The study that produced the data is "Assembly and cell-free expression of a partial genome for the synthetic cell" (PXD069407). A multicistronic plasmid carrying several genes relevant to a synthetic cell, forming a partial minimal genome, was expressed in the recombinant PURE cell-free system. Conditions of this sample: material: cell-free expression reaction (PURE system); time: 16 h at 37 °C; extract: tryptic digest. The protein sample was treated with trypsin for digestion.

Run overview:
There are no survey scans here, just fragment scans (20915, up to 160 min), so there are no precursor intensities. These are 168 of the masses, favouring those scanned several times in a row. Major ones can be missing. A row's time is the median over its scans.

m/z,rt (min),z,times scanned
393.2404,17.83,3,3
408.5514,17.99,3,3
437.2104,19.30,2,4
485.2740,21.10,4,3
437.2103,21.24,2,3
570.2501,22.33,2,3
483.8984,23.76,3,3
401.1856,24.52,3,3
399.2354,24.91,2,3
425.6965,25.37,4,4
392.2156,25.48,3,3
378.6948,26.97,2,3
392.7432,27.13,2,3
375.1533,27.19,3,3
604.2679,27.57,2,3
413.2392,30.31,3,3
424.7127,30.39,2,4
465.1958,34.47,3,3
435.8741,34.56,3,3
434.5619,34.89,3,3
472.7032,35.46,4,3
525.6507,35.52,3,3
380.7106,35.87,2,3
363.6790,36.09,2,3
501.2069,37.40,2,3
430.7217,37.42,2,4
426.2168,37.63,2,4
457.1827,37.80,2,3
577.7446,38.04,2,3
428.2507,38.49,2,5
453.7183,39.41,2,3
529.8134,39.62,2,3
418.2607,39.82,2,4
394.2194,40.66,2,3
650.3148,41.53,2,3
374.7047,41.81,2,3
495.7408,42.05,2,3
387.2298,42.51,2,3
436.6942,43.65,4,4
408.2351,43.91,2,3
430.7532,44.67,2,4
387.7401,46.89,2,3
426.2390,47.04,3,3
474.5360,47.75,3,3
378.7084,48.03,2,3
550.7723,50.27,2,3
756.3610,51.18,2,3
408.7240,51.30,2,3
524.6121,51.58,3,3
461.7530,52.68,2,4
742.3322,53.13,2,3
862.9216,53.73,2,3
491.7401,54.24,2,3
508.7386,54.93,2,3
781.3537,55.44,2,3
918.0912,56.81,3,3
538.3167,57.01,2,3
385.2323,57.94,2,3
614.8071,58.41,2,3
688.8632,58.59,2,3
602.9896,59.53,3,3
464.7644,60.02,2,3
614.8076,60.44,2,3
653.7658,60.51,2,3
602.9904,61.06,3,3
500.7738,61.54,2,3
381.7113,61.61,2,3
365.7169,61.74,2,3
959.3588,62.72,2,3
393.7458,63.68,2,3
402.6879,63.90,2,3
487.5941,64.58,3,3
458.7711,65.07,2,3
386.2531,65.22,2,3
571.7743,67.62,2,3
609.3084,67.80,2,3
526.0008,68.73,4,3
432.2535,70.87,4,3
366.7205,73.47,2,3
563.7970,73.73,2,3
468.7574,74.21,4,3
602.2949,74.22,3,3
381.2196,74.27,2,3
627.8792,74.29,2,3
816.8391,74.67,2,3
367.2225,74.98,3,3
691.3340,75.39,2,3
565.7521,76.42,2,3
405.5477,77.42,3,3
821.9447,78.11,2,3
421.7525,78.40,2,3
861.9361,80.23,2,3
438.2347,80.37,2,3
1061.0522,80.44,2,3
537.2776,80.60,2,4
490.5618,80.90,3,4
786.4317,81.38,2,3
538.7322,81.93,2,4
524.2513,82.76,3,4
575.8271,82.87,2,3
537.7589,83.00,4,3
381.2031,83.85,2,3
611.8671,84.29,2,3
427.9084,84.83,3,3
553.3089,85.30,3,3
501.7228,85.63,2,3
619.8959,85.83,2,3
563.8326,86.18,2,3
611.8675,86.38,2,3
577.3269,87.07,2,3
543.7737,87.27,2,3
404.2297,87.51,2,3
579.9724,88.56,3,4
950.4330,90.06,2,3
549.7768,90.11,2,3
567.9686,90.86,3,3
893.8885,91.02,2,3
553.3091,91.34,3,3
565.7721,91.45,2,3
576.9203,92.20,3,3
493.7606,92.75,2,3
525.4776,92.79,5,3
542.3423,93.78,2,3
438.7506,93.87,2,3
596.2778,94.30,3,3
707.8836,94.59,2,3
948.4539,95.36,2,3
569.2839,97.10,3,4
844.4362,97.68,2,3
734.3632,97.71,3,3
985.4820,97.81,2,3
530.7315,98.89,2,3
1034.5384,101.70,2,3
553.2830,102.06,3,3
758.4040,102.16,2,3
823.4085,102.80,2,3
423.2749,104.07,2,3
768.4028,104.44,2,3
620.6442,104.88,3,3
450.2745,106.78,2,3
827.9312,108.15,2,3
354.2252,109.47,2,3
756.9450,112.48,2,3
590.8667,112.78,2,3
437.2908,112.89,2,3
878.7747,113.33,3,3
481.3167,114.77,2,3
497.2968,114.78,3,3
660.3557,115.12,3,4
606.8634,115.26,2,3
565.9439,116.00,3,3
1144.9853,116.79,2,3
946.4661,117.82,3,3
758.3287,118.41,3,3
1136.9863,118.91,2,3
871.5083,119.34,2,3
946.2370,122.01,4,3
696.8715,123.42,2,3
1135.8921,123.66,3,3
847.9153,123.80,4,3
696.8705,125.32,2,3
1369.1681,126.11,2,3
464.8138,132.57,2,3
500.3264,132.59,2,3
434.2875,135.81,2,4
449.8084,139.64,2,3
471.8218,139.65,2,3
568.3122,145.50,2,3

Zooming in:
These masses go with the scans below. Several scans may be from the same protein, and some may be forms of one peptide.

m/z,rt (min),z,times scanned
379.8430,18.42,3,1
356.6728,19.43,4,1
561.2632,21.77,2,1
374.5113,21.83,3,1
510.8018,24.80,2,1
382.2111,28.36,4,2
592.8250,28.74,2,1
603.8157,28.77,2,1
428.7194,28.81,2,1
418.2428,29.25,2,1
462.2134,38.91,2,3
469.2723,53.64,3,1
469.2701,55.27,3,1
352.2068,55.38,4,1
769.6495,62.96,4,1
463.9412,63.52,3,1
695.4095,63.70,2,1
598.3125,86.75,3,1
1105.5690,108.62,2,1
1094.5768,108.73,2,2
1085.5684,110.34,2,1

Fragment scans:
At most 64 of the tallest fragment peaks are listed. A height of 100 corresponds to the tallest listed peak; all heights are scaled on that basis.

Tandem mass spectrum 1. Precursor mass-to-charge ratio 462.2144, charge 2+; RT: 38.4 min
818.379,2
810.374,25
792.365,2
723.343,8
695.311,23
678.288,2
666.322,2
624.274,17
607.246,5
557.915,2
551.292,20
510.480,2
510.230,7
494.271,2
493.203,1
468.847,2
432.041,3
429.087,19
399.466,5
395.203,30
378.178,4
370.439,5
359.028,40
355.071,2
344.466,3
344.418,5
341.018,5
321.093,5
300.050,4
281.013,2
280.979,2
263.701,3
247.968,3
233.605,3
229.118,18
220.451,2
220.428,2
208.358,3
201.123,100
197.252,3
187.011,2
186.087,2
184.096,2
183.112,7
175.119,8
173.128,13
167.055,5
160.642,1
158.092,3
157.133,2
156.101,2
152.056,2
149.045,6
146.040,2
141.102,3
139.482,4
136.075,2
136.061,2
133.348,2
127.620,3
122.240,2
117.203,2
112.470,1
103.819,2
Assigned peaks:
136.075,Imm-Y
158.092,y1-NH3
175.119,y1
186.087,internal AN
201.123,a2
229.118,b2
378.178,y3-NH3
395.203,y3
493.203,y4-NH3
510.230,y4
607.246,y5-NH3
624.274,y5
678.288,y6-NH3
695.311,y6
Peptide call: DLANDGYR - 99%
Probable co-eluting peptide: ISGDGVYGR (2+, m/z 462.23): y4 494.271, y5 551.292, y6 666.322, y7 723.343, y8 810.374

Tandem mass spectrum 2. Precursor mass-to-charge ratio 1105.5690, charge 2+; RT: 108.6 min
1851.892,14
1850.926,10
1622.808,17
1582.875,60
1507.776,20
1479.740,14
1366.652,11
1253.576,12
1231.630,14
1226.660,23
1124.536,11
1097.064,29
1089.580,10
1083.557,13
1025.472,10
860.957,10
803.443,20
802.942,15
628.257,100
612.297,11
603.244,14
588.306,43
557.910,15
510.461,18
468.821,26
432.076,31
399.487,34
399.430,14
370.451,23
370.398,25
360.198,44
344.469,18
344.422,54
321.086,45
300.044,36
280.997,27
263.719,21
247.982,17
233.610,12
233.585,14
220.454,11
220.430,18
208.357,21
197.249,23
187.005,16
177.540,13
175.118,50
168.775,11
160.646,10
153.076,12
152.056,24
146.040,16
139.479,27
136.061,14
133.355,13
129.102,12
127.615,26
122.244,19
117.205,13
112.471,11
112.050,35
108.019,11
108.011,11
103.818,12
Assigned peaks: no ion series assigned
Peptide call: none found

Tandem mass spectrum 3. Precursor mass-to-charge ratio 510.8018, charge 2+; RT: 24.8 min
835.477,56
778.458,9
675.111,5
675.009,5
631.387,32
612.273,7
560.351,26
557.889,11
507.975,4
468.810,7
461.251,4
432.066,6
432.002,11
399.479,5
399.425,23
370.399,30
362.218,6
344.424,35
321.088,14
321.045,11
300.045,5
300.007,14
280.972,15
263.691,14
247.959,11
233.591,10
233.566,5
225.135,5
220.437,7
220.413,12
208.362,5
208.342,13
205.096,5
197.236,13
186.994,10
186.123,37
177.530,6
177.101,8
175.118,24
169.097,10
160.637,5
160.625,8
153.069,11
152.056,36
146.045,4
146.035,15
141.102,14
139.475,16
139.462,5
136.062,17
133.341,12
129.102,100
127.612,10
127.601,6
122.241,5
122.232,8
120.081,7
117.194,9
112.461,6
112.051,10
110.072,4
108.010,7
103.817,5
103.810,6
Assigned peaks:
120.081,Imm-F
169.097,b2-NH3
175.118,y1
186.123,b2
225.135,b3-H2O
461.251,b5
560.351,y5
631.387,y6
778.458,y7
835.477,y8
Peptide call: GKGFAGTVKR - 99%

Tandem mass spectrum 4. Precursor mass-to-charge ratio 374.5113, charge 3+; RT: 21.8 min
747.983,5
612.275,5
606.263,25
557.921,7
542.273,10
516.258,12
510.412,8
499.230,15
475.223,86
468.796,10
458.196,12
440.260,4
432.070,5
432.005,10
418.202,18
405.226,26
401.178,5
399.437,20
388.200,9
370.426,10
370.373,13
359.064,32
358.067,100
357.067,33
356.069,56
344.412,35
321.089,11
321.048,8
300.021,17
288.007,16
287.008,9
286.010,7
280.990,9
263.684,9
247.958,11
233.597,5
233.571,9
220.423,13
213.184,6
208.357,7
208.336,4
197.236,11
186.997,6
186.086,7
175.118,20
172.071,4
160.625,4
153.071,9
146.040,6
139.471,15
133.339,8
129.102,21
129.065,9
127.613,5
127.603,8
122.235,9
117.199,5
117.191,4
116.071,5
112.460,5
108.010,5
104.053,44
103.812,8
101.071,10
Assigned peaks:
101.071,Imm-Q
104.053,Imm-M
175.118,y1
388.200,b4
401.178,y3-NH3
418.202,y3
458.196,y4-NH3
475.223,y4
499.230,b5-NH3
516.258,b5
606.263,y5
Peptide call: KMAGQMGNER - 99%

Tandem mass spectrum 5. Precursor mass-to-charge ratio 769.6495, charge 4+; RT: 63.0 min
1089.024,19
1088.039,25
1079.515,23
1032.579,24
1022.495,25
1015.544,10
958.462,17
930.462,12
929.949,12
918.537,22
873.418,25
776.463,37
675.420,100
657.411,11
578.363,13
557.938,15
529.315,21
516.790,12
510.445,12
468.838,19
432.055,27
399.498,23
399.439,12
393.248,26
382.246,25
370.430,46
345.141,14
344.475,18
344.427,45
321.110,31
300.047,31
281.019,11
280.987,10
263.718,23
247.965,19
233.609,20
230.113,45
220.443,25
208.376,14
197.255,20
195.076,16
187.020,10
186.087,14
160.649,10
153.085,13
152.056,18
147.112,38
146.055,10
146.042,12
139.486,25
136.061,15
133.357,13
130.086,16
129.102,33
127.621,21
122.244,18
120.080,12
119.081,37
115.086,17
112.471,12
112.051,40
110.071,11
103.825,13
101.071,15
Assigned peaks: no ion series assigned
Peptide call: unknown

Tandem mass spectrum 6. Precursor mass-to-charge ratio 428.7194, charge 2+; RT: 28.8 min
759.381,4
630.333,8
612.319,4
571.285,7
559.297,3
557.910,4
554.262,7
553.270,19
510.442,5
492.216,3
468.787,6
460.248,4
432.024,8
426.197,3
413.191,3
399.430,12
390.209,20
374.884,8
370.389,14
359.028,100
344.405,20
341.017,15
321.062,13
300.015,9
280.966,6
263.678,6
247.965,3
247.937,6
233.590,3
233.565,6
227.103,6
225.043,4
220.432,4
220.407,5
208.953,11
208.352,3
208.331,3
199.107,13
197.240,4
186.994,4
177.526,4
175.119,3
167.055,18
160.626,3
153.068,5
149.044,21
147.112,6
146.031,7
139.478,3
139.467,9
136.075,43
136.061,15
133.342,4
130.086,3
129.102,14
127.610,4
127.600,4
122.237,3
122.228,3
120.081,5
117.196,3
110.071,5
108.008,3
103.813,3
Assigned peaks:
110.071,Imm-H
120.081,Imm-F
129.102,y1-H2O
130.086,y1-NH3
147.112,y1
199.107,a2
227.103,b2
492.216,b5
559.297,y5
630.333,y6
759.381,y7
Peptide call: PEAGHFAK - 80%

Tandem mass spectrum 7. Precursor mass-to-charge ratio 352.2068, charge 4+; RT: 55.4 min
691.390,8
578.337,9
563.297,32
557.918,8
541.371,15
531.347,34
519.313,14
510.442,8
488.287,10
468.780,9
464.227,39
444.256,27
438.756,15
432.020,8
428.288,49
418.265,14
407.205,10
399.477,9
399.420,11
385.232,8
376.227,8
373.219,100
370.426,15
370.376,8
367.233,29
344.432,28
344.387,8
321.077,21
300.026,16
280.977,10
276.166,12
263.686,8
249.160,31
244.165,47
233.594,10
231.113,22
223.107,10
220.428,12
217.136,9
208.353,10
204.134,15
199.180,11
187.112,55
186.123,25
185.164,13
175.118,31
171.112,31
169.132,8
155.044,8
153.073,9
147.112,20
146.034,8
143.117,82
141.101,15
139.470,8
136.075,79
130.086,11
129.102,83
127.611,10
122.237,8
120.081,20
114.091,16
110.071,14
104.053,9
Assigned peaks:
104.053,Imm-M
175.118,y1
276.166,y2
367.233,b4-CH4SO
407.205,y3
438.756,y8++
464.227,y4
488.287,y9++
563.297,y5
691.390,y6
Peptide call: M(+15.99)IGLVGKKVGMTR - 90%

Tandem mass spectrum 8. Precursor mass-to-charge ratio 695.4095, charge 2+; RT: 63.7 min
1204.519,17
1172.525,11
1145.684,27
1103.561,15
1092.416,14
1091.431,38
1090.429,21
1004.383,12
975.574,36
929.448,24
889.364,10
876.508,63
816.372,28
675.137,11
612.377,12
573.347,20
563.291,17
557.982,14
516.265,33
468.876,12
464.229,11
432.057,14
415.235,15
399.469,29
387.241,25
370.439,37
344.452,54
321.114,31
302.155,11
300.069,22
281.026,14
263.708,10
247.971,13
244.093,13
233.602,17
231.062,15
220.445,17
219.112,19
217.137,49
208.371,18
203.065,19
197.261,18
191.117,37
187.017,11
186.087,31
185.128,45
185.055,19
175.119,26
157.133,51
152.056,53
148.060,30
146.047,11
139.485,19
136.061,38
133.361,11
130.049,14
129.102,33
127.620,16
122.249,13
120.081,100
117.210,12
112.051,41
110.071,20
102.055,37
Compared with scan 7, this peptide measures about 15.99 Da lighter. Recurring here: scan 7's y1, y4 and y5.
Assigned peaks:
175.119,y1
217.137,a2
302.155,b3
387.241,a4
415.235,b4
464.229,y4
563.291,y5
573.347,y11++
876.508,y8
975.574,y9
1145.684,y11
Peptide call: MIGLVGKKVGMTR - 99%

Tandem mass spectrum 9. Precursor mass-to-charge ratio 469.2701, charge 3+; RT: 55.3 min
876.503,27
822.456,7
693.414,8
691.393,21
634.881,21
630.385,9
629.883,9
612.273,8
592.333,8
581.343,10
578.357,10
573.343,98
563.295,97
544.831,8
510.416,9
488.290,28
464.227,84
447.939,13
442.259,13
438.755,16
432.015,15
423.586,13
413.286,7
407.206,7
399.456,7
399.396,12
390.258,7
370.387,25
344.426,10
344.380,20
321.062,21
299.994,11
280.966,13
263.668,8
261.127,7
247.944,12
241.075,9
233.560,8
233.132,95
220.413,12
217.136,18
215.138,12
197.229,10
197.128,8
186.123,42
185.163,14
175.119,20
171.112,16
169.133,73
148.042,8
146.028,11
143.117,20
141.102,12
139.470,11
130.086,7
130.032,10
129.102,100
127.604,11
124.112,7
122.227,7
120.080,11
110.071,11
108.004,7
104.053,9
Same neutral mass as scan 7, at another charge and at about the same time. Shared peaks include that scan's y1, y3, y4, y5, y6, y8++ and y9++.
Assigned peaks:
104.053,Imm-M
143.117,internal IG-CO
171.112,internal IG
175.119,y1
186.123,internal GK
197.128,b2-CH4SO
233.132,a2
261.127,b2
407.206,y3
413.286,internal VGKK
438.755,y8++
447.939,prec-CH4SO+++
464.227,y4
488.290,y9++
544.831,y10++
563.295,y5
573.343,y11++
629.883,y12++
630.385,y12++ M+1
691.393,y6
876.503,y8
Peptide call: M(+15.99)IGLVGKKVGMTR - 99%

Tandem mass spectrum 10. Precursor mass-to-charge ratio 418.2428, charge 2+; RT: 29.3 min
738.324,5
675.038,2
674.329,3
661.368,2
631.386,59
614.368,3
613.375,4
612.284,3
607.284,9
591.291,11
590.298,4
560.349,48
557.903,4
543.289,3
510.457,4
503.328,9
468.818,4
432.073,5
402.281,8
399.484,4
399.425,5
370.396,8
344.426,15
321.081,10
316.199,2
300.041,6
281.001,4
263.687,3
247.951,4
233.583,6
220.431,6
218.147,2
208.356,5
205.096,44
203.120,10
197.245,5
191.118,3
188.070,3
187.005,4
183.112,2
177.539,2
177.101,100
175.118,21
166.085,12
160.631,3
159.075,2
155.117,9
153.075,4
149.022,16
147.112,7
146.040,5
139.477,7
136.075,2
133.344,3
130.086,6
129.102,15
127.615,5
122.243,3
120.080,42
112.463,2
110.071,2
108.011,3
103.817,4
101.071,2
Relative to scan 3, the neutral mass is about 185.12 Da lighter. Recurring here: scan 3's y1, y5 and y6.
Assigned peaks:
120.080,Imm-F
159.075,internal GT
175.118,y1
177.101,a2
205.096,b2
316.199,y6++
402.281,y3
503.328,y4
560.349,y5
613.375,y6-H2O
631.386,y6
661.368,b7
Peptide call: GFAGTVKR - 99%

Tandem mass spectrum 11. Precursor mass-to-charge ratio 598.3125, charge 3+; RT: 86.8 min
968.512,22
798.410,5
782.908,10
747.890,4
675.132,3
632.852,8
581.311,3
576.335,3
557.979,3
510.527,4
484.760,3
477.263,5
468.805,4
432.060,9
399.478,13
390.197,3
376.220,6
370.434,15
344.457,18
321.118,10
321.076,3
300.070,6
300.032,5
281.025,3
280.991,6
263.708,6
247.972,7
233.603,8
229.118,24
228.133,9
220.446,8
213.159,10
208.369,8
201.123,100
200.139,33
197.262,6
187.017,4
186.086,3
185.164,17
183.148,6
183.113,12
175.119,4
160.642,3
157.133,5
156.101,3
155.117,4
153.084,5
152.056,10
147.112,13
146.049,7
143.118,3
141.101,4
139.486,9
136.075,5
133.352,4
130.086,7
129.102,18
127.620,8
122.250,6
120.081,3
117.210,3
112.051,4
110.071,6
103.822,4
Assigned peaks:
129.102,y1-H2O
130.086,y1-NH3
136.075,Imm-Y
147.112,y1
200.139,y2-H2O
201.123,a2
229.118,b2
376.220,y4
477.263,y5
576.335,y6
632.852,y12++
782.908,y15++
Peptide call: DLANDGYRAIQVTTGAK - 90%

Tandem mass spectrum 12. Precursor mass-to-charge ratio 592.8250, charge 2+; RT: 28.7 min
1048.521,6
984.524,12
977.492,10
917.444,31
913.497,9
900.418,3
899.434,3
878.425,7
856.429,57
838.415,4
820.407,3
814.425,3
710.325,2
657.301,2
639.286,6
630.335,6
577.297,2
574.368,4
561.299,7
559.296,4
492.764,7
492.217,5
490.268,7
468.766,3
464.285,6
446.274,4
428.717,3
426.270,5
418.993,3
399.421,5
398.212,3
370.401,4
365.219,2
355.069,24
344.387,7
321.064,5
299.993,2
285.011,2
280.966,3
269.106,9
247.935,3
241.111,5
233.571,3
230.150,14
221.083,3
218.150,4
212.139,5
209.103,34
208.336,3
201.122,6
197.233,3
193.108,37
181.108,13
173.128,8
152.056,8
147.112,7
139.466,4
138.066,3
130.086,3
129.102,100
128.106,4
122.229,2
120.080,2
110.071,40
Assigned peaks:
110.071,Imm-H
120.080,Imm-F
129.102,y1-H2O
130.086,y1-NH3
147.112,y1
173.128,a2
201.122,b2
218.150,y2
365.219,y3
426.270,b4
428.717,y8++
492.217,internal PEAGH
492.764,y9++
559.296,y5
630.335,y6
639.286,internal PEAGHF
838.415,y8-H2O
856.429,y8
984.524,y9
Peptide call: VTKPEAGHFAK - 99%
Probable co-eluting peptide: HAVTEASPM(+15.99)VK (2+, m/z 593.30): b2 209.103, y4 490.268, y5 577.297, y8 878.425, y9 977.492

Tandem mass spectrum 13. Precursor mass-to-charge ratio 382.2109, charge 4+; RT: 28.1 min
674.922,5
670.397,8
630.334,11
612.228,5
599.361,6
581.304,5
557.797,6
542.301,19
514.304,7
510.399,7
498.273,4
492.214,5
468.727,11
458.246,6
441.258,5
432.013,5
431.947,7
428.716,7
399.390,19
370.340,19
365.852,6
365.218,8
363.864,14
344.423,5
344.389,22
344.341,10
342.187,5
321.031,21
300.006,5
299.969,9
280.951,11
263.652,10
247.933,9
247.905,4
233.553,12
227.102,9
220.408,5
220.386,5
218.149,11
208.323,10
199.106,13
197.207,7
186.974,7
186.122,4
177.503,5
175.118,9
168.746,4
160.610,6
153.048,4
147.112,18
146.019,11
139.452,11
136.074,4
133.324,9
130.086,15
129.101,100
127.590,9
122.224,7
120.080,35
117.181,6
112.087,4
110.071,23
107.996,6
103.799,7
Against scan 12, the neutral mass is about 341.18 Da heavier. Recurring here: that scan's y1, y2, y3, y6 and y8++. Moved by the same mass: that scan's b2 to 542.301 (b5 here).
Assigned peaks:
110.071,Imm-H
112.087,Imm-R-NH3
120.080,Imm-F
129.101,y1-H2O
130.086,y1-NH3
147.112,y1
218.149,y2
342.187,b3
365.218,y3
428.716,y8++
441.258,b4
514.304,a5
542.301,b5
581.304,b11++
630.334,y6
670.397,b6
Peptide call: ANRVTKPEAGHFAK - 99%

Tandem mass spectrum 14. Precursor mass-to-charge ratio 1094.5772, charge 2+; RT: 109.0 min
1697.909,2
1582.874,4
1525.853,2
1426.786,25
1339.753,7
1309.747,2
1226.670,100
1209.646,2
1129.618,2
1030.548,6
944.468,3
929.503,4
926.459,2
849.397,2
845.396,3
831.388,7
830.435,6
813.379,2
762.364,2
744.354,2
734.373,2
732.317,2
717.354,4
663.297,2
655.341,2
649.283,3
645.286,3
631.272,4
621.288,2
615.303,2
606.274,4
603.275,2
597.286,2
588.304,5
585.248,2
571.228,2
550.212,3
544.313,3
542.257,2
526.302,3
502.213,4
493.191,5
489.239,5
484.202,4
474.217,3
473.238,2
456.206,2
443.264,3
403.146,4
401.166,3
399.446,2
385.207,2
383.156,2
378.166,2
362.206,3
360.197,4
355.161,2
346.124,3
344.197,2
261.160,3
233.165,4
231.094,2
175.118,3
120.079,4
Assigned peaks:
120.079,Imm-F
175.118,y1
233.165,a2
261.160,b2
344.197,b3-H2O
346.124,internal TED
360.197,y3
362.206,b3
378.166,internal FTE
401.166,internal EDGV
403.146,internal TEDG
473.238,b4-H2O
489.239,y4
493.191,internal FTED
588.304,y5
606.274,b5
645.286,b6-H2O
663.297,b6
717.354,y6
734.373,a7
744.354,b7-H2O
762.364,b7
830.435,y7
831.388,b8-H2O
849.397,b8
929.503,y8
944.468,b9-H2O
1030.548,y9
1129.618,y10
1209.646,y11-NH3
1226.670,y11
1339.753,y12
1426.786,y13
1525.853,y14
1582.874,y15
1697.909,y16
Peptide call: IFTEDGVSIPVTVIEVEANR - 99%

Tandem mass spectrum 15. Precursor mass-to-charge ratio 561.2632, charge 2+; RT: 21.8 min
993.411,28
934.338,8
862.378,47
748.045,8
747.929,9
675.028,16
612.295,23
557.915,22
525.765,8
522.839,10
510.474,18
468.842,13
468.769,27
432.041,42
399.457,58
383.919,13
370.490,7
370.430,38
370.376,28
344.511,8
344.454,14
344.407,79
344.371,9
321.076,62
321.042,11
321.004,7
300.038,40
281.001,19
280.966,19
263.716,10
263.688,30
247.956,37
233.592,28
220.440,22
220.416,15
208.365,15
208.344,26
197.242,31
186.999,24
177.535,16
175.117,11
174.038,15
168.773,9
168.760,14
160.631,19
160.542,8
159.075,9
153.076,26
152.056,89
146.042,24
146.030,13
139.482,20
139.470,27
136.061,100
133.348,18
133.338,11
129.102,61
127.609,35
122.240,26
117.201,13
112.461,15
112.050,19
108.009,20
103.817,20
Assigned peaks:
175.117,y1
862.378,y8
993.411,y9
Peptide call: KMAGQMGNER - 90%

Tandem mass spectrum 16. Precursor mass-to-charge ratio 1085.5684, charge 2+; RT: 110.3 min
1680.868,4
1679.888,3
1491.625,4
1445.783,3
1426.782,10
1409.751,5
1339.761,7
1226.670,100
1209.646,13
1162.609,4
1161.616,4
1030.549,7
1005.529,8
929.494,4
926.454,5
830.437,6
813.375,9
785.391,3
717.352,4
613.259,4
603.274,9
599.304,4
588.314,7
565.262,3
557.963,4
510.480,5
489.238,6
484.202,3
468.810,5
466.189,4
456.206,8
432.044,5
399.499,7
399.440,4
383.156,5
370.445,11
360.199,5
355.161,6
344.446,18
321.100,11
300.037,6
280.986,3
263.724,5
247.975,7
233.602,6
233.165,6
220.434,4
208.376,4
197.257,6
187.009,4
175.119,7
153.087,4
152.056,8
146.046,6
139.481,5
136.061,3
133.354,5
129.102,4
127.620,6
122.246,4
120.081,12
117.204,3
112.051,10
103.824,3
Compared with scan 14, the neutral mass is about 18.02 Da lighter. The peaks in common include that scan's y5, y6, y7, y8, y9, y11, y12 and y13. Moved by the same mass: scan 14's y16 to 1679.888.
Assigned peaks:
120.081,Imm-F
175.119,y1
233.165,a2
360.199,y3
383.156,internal ED(-18.01)GV
489.238,y4
588.314,y5
717.352,y6
813.375,b8-H2O
830.437,y7
926.454,b9-H2O
929.494,y8
1030.549,y9
1209.646,y11-NH3
1226.670,y11
1339.761,y12
1409.751,y13-NH3
1426.782,y13
1679.888,y16
Peptide call: IFTED(-18.01)GVSIPVTVIEVEANR - 65% or IFT(-18.01)EDGVSIPVTVIEVEANR - 15%
Same sequence; the site is what is uncertain.

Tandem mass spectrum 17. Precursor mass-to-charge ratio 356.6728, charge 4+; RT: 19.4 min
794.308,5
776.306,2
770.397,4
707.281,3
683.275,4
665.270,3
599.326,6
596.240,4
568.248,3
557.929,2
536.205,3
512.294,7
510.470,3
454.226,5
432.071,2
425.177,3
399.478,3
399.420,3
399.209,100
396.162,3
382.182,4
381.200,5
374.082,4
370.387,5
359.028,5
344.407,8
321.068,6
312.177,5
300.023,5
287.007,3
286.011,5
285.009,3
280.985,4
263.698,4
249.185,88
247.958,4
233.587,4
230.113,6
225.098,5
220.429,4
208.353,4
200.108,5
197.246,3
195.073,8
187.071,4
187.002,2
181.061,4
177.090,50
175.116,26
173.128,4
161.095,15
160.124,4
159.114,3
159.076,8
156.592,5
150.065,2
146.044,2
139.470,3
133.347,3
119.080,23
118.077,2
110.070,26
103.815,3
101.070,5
Assigned peaks:
101.070,Imm-Q
110.070,Imm-H
156.592,y2++
175.116,y1
200.108,y3++
230.113,b2
312.177,y2
381.200,y3-H2O
382.182,y3-NH3
396.162,internal HGNS
399.209,y3
425.177,internal DATH
454.226,y8++
512.294,y4
599.326,y5
770.397,y7
Peptide call: TQDATHGNSLSHR - 99%

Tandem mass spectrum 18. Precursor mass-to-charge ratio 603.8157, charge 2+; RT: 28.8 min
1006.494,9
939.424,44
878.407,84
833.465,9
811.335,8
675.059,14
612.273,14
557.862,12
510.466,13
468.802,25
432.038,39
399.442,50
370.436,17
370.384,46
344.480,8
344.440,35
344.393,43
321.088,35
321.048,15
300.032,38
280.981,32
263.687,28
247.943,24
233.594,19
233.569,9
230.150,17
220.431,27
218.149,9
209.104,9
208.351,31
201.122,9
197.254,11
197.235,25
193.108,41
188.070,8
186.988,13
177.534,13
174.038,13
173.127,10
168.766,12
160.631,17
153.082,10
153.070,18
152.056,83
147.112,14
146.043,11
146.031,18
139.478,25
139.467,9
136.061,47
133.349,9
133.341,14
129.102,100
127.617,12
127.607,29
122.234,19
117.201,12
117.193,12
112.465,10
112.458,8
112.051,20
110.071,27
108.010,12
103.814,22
Assigned peaks:
110.071,Imm-H
129.102,y1-H2O
147.112,y1
173.127,a2
201.122,b2
218.149,y2
878.407,y8
1006.494,y9
Peptide call: VTKPEAGHFAK, carrying a sodium ion in place of a proton (+21.982 Da) at an undetermined site - 40%

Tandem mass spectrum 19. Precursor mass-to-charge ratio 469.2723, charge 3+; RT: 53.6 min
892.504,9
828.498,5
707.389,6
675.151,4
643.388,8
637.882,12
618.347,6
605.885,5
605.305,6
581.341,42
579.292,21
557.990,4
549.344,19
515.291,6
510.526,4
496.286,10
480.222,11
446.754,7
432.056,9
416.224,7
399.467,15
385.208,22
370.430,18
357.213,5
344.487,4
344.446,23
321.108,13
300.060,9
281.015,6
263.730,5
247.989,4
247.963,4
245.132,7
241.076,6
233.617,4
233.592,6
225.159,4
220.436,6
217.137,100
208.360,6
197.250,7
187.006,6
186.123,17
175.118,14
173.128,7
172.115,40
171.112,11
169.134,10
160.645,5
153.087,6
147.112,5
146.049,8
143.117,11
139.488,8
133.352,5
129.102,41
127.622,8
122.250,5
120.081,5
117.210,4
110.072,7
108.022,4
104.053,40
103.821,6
Relative to scan 8, the neutral mass is about 15.99 Da heavier. Shared peaks include that scan's y1. Moved by the same mass, divided by the ion's charge: scan 8's y4 to 480.222, y5 to 579.292, y8 to 892.504, y11++ to 581.341.
Assigned peaks:
104.053,Imm-M
175.118,y1
217.137,a2
245.132,b2
416.224,y4-CH4SO
446.754,y8++
480.222,y4
496.286,y9++
515.291,y5-CH4SO
549.344,y11-CH4SO++
579.292,y5
581.341,y11++
605.885,y12-CH4SO++
637.882,y12++
643.388,y6-CH4SO
707.389,y6
828.498,y8-CH4SO
892.504,y8
Peptide call: MIGLVGKKVGM(+15.99)TR - 99%

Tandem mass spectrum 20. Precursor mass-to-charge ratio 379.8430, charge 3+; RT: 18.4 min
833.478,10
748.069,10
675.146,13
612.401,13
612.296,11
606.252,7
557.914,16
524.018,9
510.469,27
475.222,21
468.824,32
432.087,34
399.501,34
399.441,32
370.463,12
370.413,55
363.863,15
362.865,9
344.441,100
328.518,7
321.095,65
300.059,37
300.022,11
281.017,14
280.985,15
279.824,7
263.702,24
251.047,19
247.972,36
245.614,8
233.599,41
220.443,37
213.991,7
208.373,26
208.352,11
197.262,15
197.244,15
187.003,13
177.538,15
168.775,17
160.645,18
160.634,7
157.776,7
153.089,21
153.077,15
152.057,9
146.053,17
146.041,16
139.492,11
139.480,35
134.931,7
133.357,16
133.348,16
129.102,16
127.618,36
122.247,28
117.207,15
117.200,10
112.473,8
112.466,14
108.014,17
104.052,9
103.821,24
Assigned peaks:
104.052,Imm-M
475.222,y4
Peptide call: KMAGQM(+15.99)GNER - 50% or KM(+15.99)AGQMGNER - 10%
Same sequence; the site is what is uncertain.

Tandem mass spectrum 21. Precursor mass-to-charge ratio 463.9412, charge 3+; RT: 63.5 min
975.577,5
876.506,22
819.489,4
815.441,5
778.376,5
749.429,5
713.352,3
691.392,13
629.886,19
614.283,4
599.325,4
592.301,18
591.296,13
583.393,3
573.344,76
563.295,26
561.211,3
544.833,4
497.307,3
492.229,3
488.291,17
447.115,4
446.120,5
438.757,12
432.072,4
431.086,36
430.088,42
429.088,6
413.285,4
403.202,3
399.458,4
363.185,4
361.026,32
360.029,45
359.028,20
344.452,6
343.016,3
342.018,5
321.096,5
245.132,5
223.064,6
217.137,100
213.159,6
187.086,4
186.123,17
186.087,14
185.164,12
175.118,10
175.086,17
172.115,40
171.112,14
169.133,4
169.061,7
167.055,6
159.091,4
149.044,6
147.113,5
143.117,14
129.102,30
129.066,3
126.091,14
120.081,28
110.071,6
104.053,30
The same neutral mass as scan 8, at another charge and at about the same time. Recurring here: scan 8's y1, y5, y8, y9 and y11++.
Assigned peaks:
104.053,Imm-M
175.118,y1
217.137,a2
245.132,b2
413.285,internal VGKK
438.757,y8++
488.291,y9++
544.833,y10++
563.295,y5
573.344,y11++
629.886,y12++
691.392,y6
819.489,y7
876.506,y8
975.577,y9
Peptide call: MIGLVGKKVGMTR - 99%

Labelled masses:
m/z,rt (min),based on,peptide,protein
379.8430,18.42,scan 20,KMAGQM(+15.99)GNER (uncertain),"rplC, if the peptide is right"
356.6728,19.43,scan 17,TQDATHGNSLSHR,rplC
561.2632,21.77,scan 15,KMAGQMGNER,rplC
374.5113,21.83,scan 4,KMAGQMGNER,rplC
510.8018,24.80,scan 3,GKGFAGTVKR,rplC
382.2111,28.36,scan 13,ANRVTKPEAGHFAK,rplC
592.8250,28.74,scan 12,VTKPEAGHFAK,rplC
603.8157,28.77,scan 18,"VTKPEAGHFAK, carrying a sodium ion in place of a proton (+21.982 Da) at an undetermined site (only a guess)","rplC, if the peptide is right"
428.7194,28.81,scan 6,PEAGHFAK (uncertain),"rplC, if the peptide is right"
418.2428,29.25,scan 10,GFAGTVKR,rplC
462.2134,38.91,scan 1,DLANDGYR,rplC
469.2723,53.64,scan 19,MIGLVGKKVGM(+15.99)TR,rplC
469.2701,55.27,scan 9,M(+15.99)IGLVGKKVGMTR,rplC
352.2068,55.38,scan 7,M(+15.99)IGLVGKKVGMTR,rplC
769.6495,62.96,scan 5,unknown,-
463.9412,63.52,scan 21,MIGLVGKKVGMTR,rplC
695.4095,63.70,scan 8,MIGLVGKKVGMTR,rplC
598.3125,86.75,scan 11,DLANDGYRAIQVTTGAK,rplC
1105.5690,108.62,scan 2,unknown,-
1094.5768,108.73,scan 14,IFTEDGVSIPVTVIEVEANR,rplC
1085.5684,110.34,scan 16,IFTED(-18.01)GVSIPVTVIEVEANR (uncertain),"rplC, if the peptide is right"

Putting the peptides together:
- Scans 1, 3, 4, 7, 8, 9, 10, 11, 12, 13, 14, 15, 17, 19 and 21: 10 peptides of Large ribosomal subunit protein uL3 (rplC, P60440, Escherichia coli). These scans cover residues 1-33, 39-55, 57-70, 115-124, 129-141 and 160-169 of its 209 residues. Scans 6, 16, 18 and 20 may belong here too.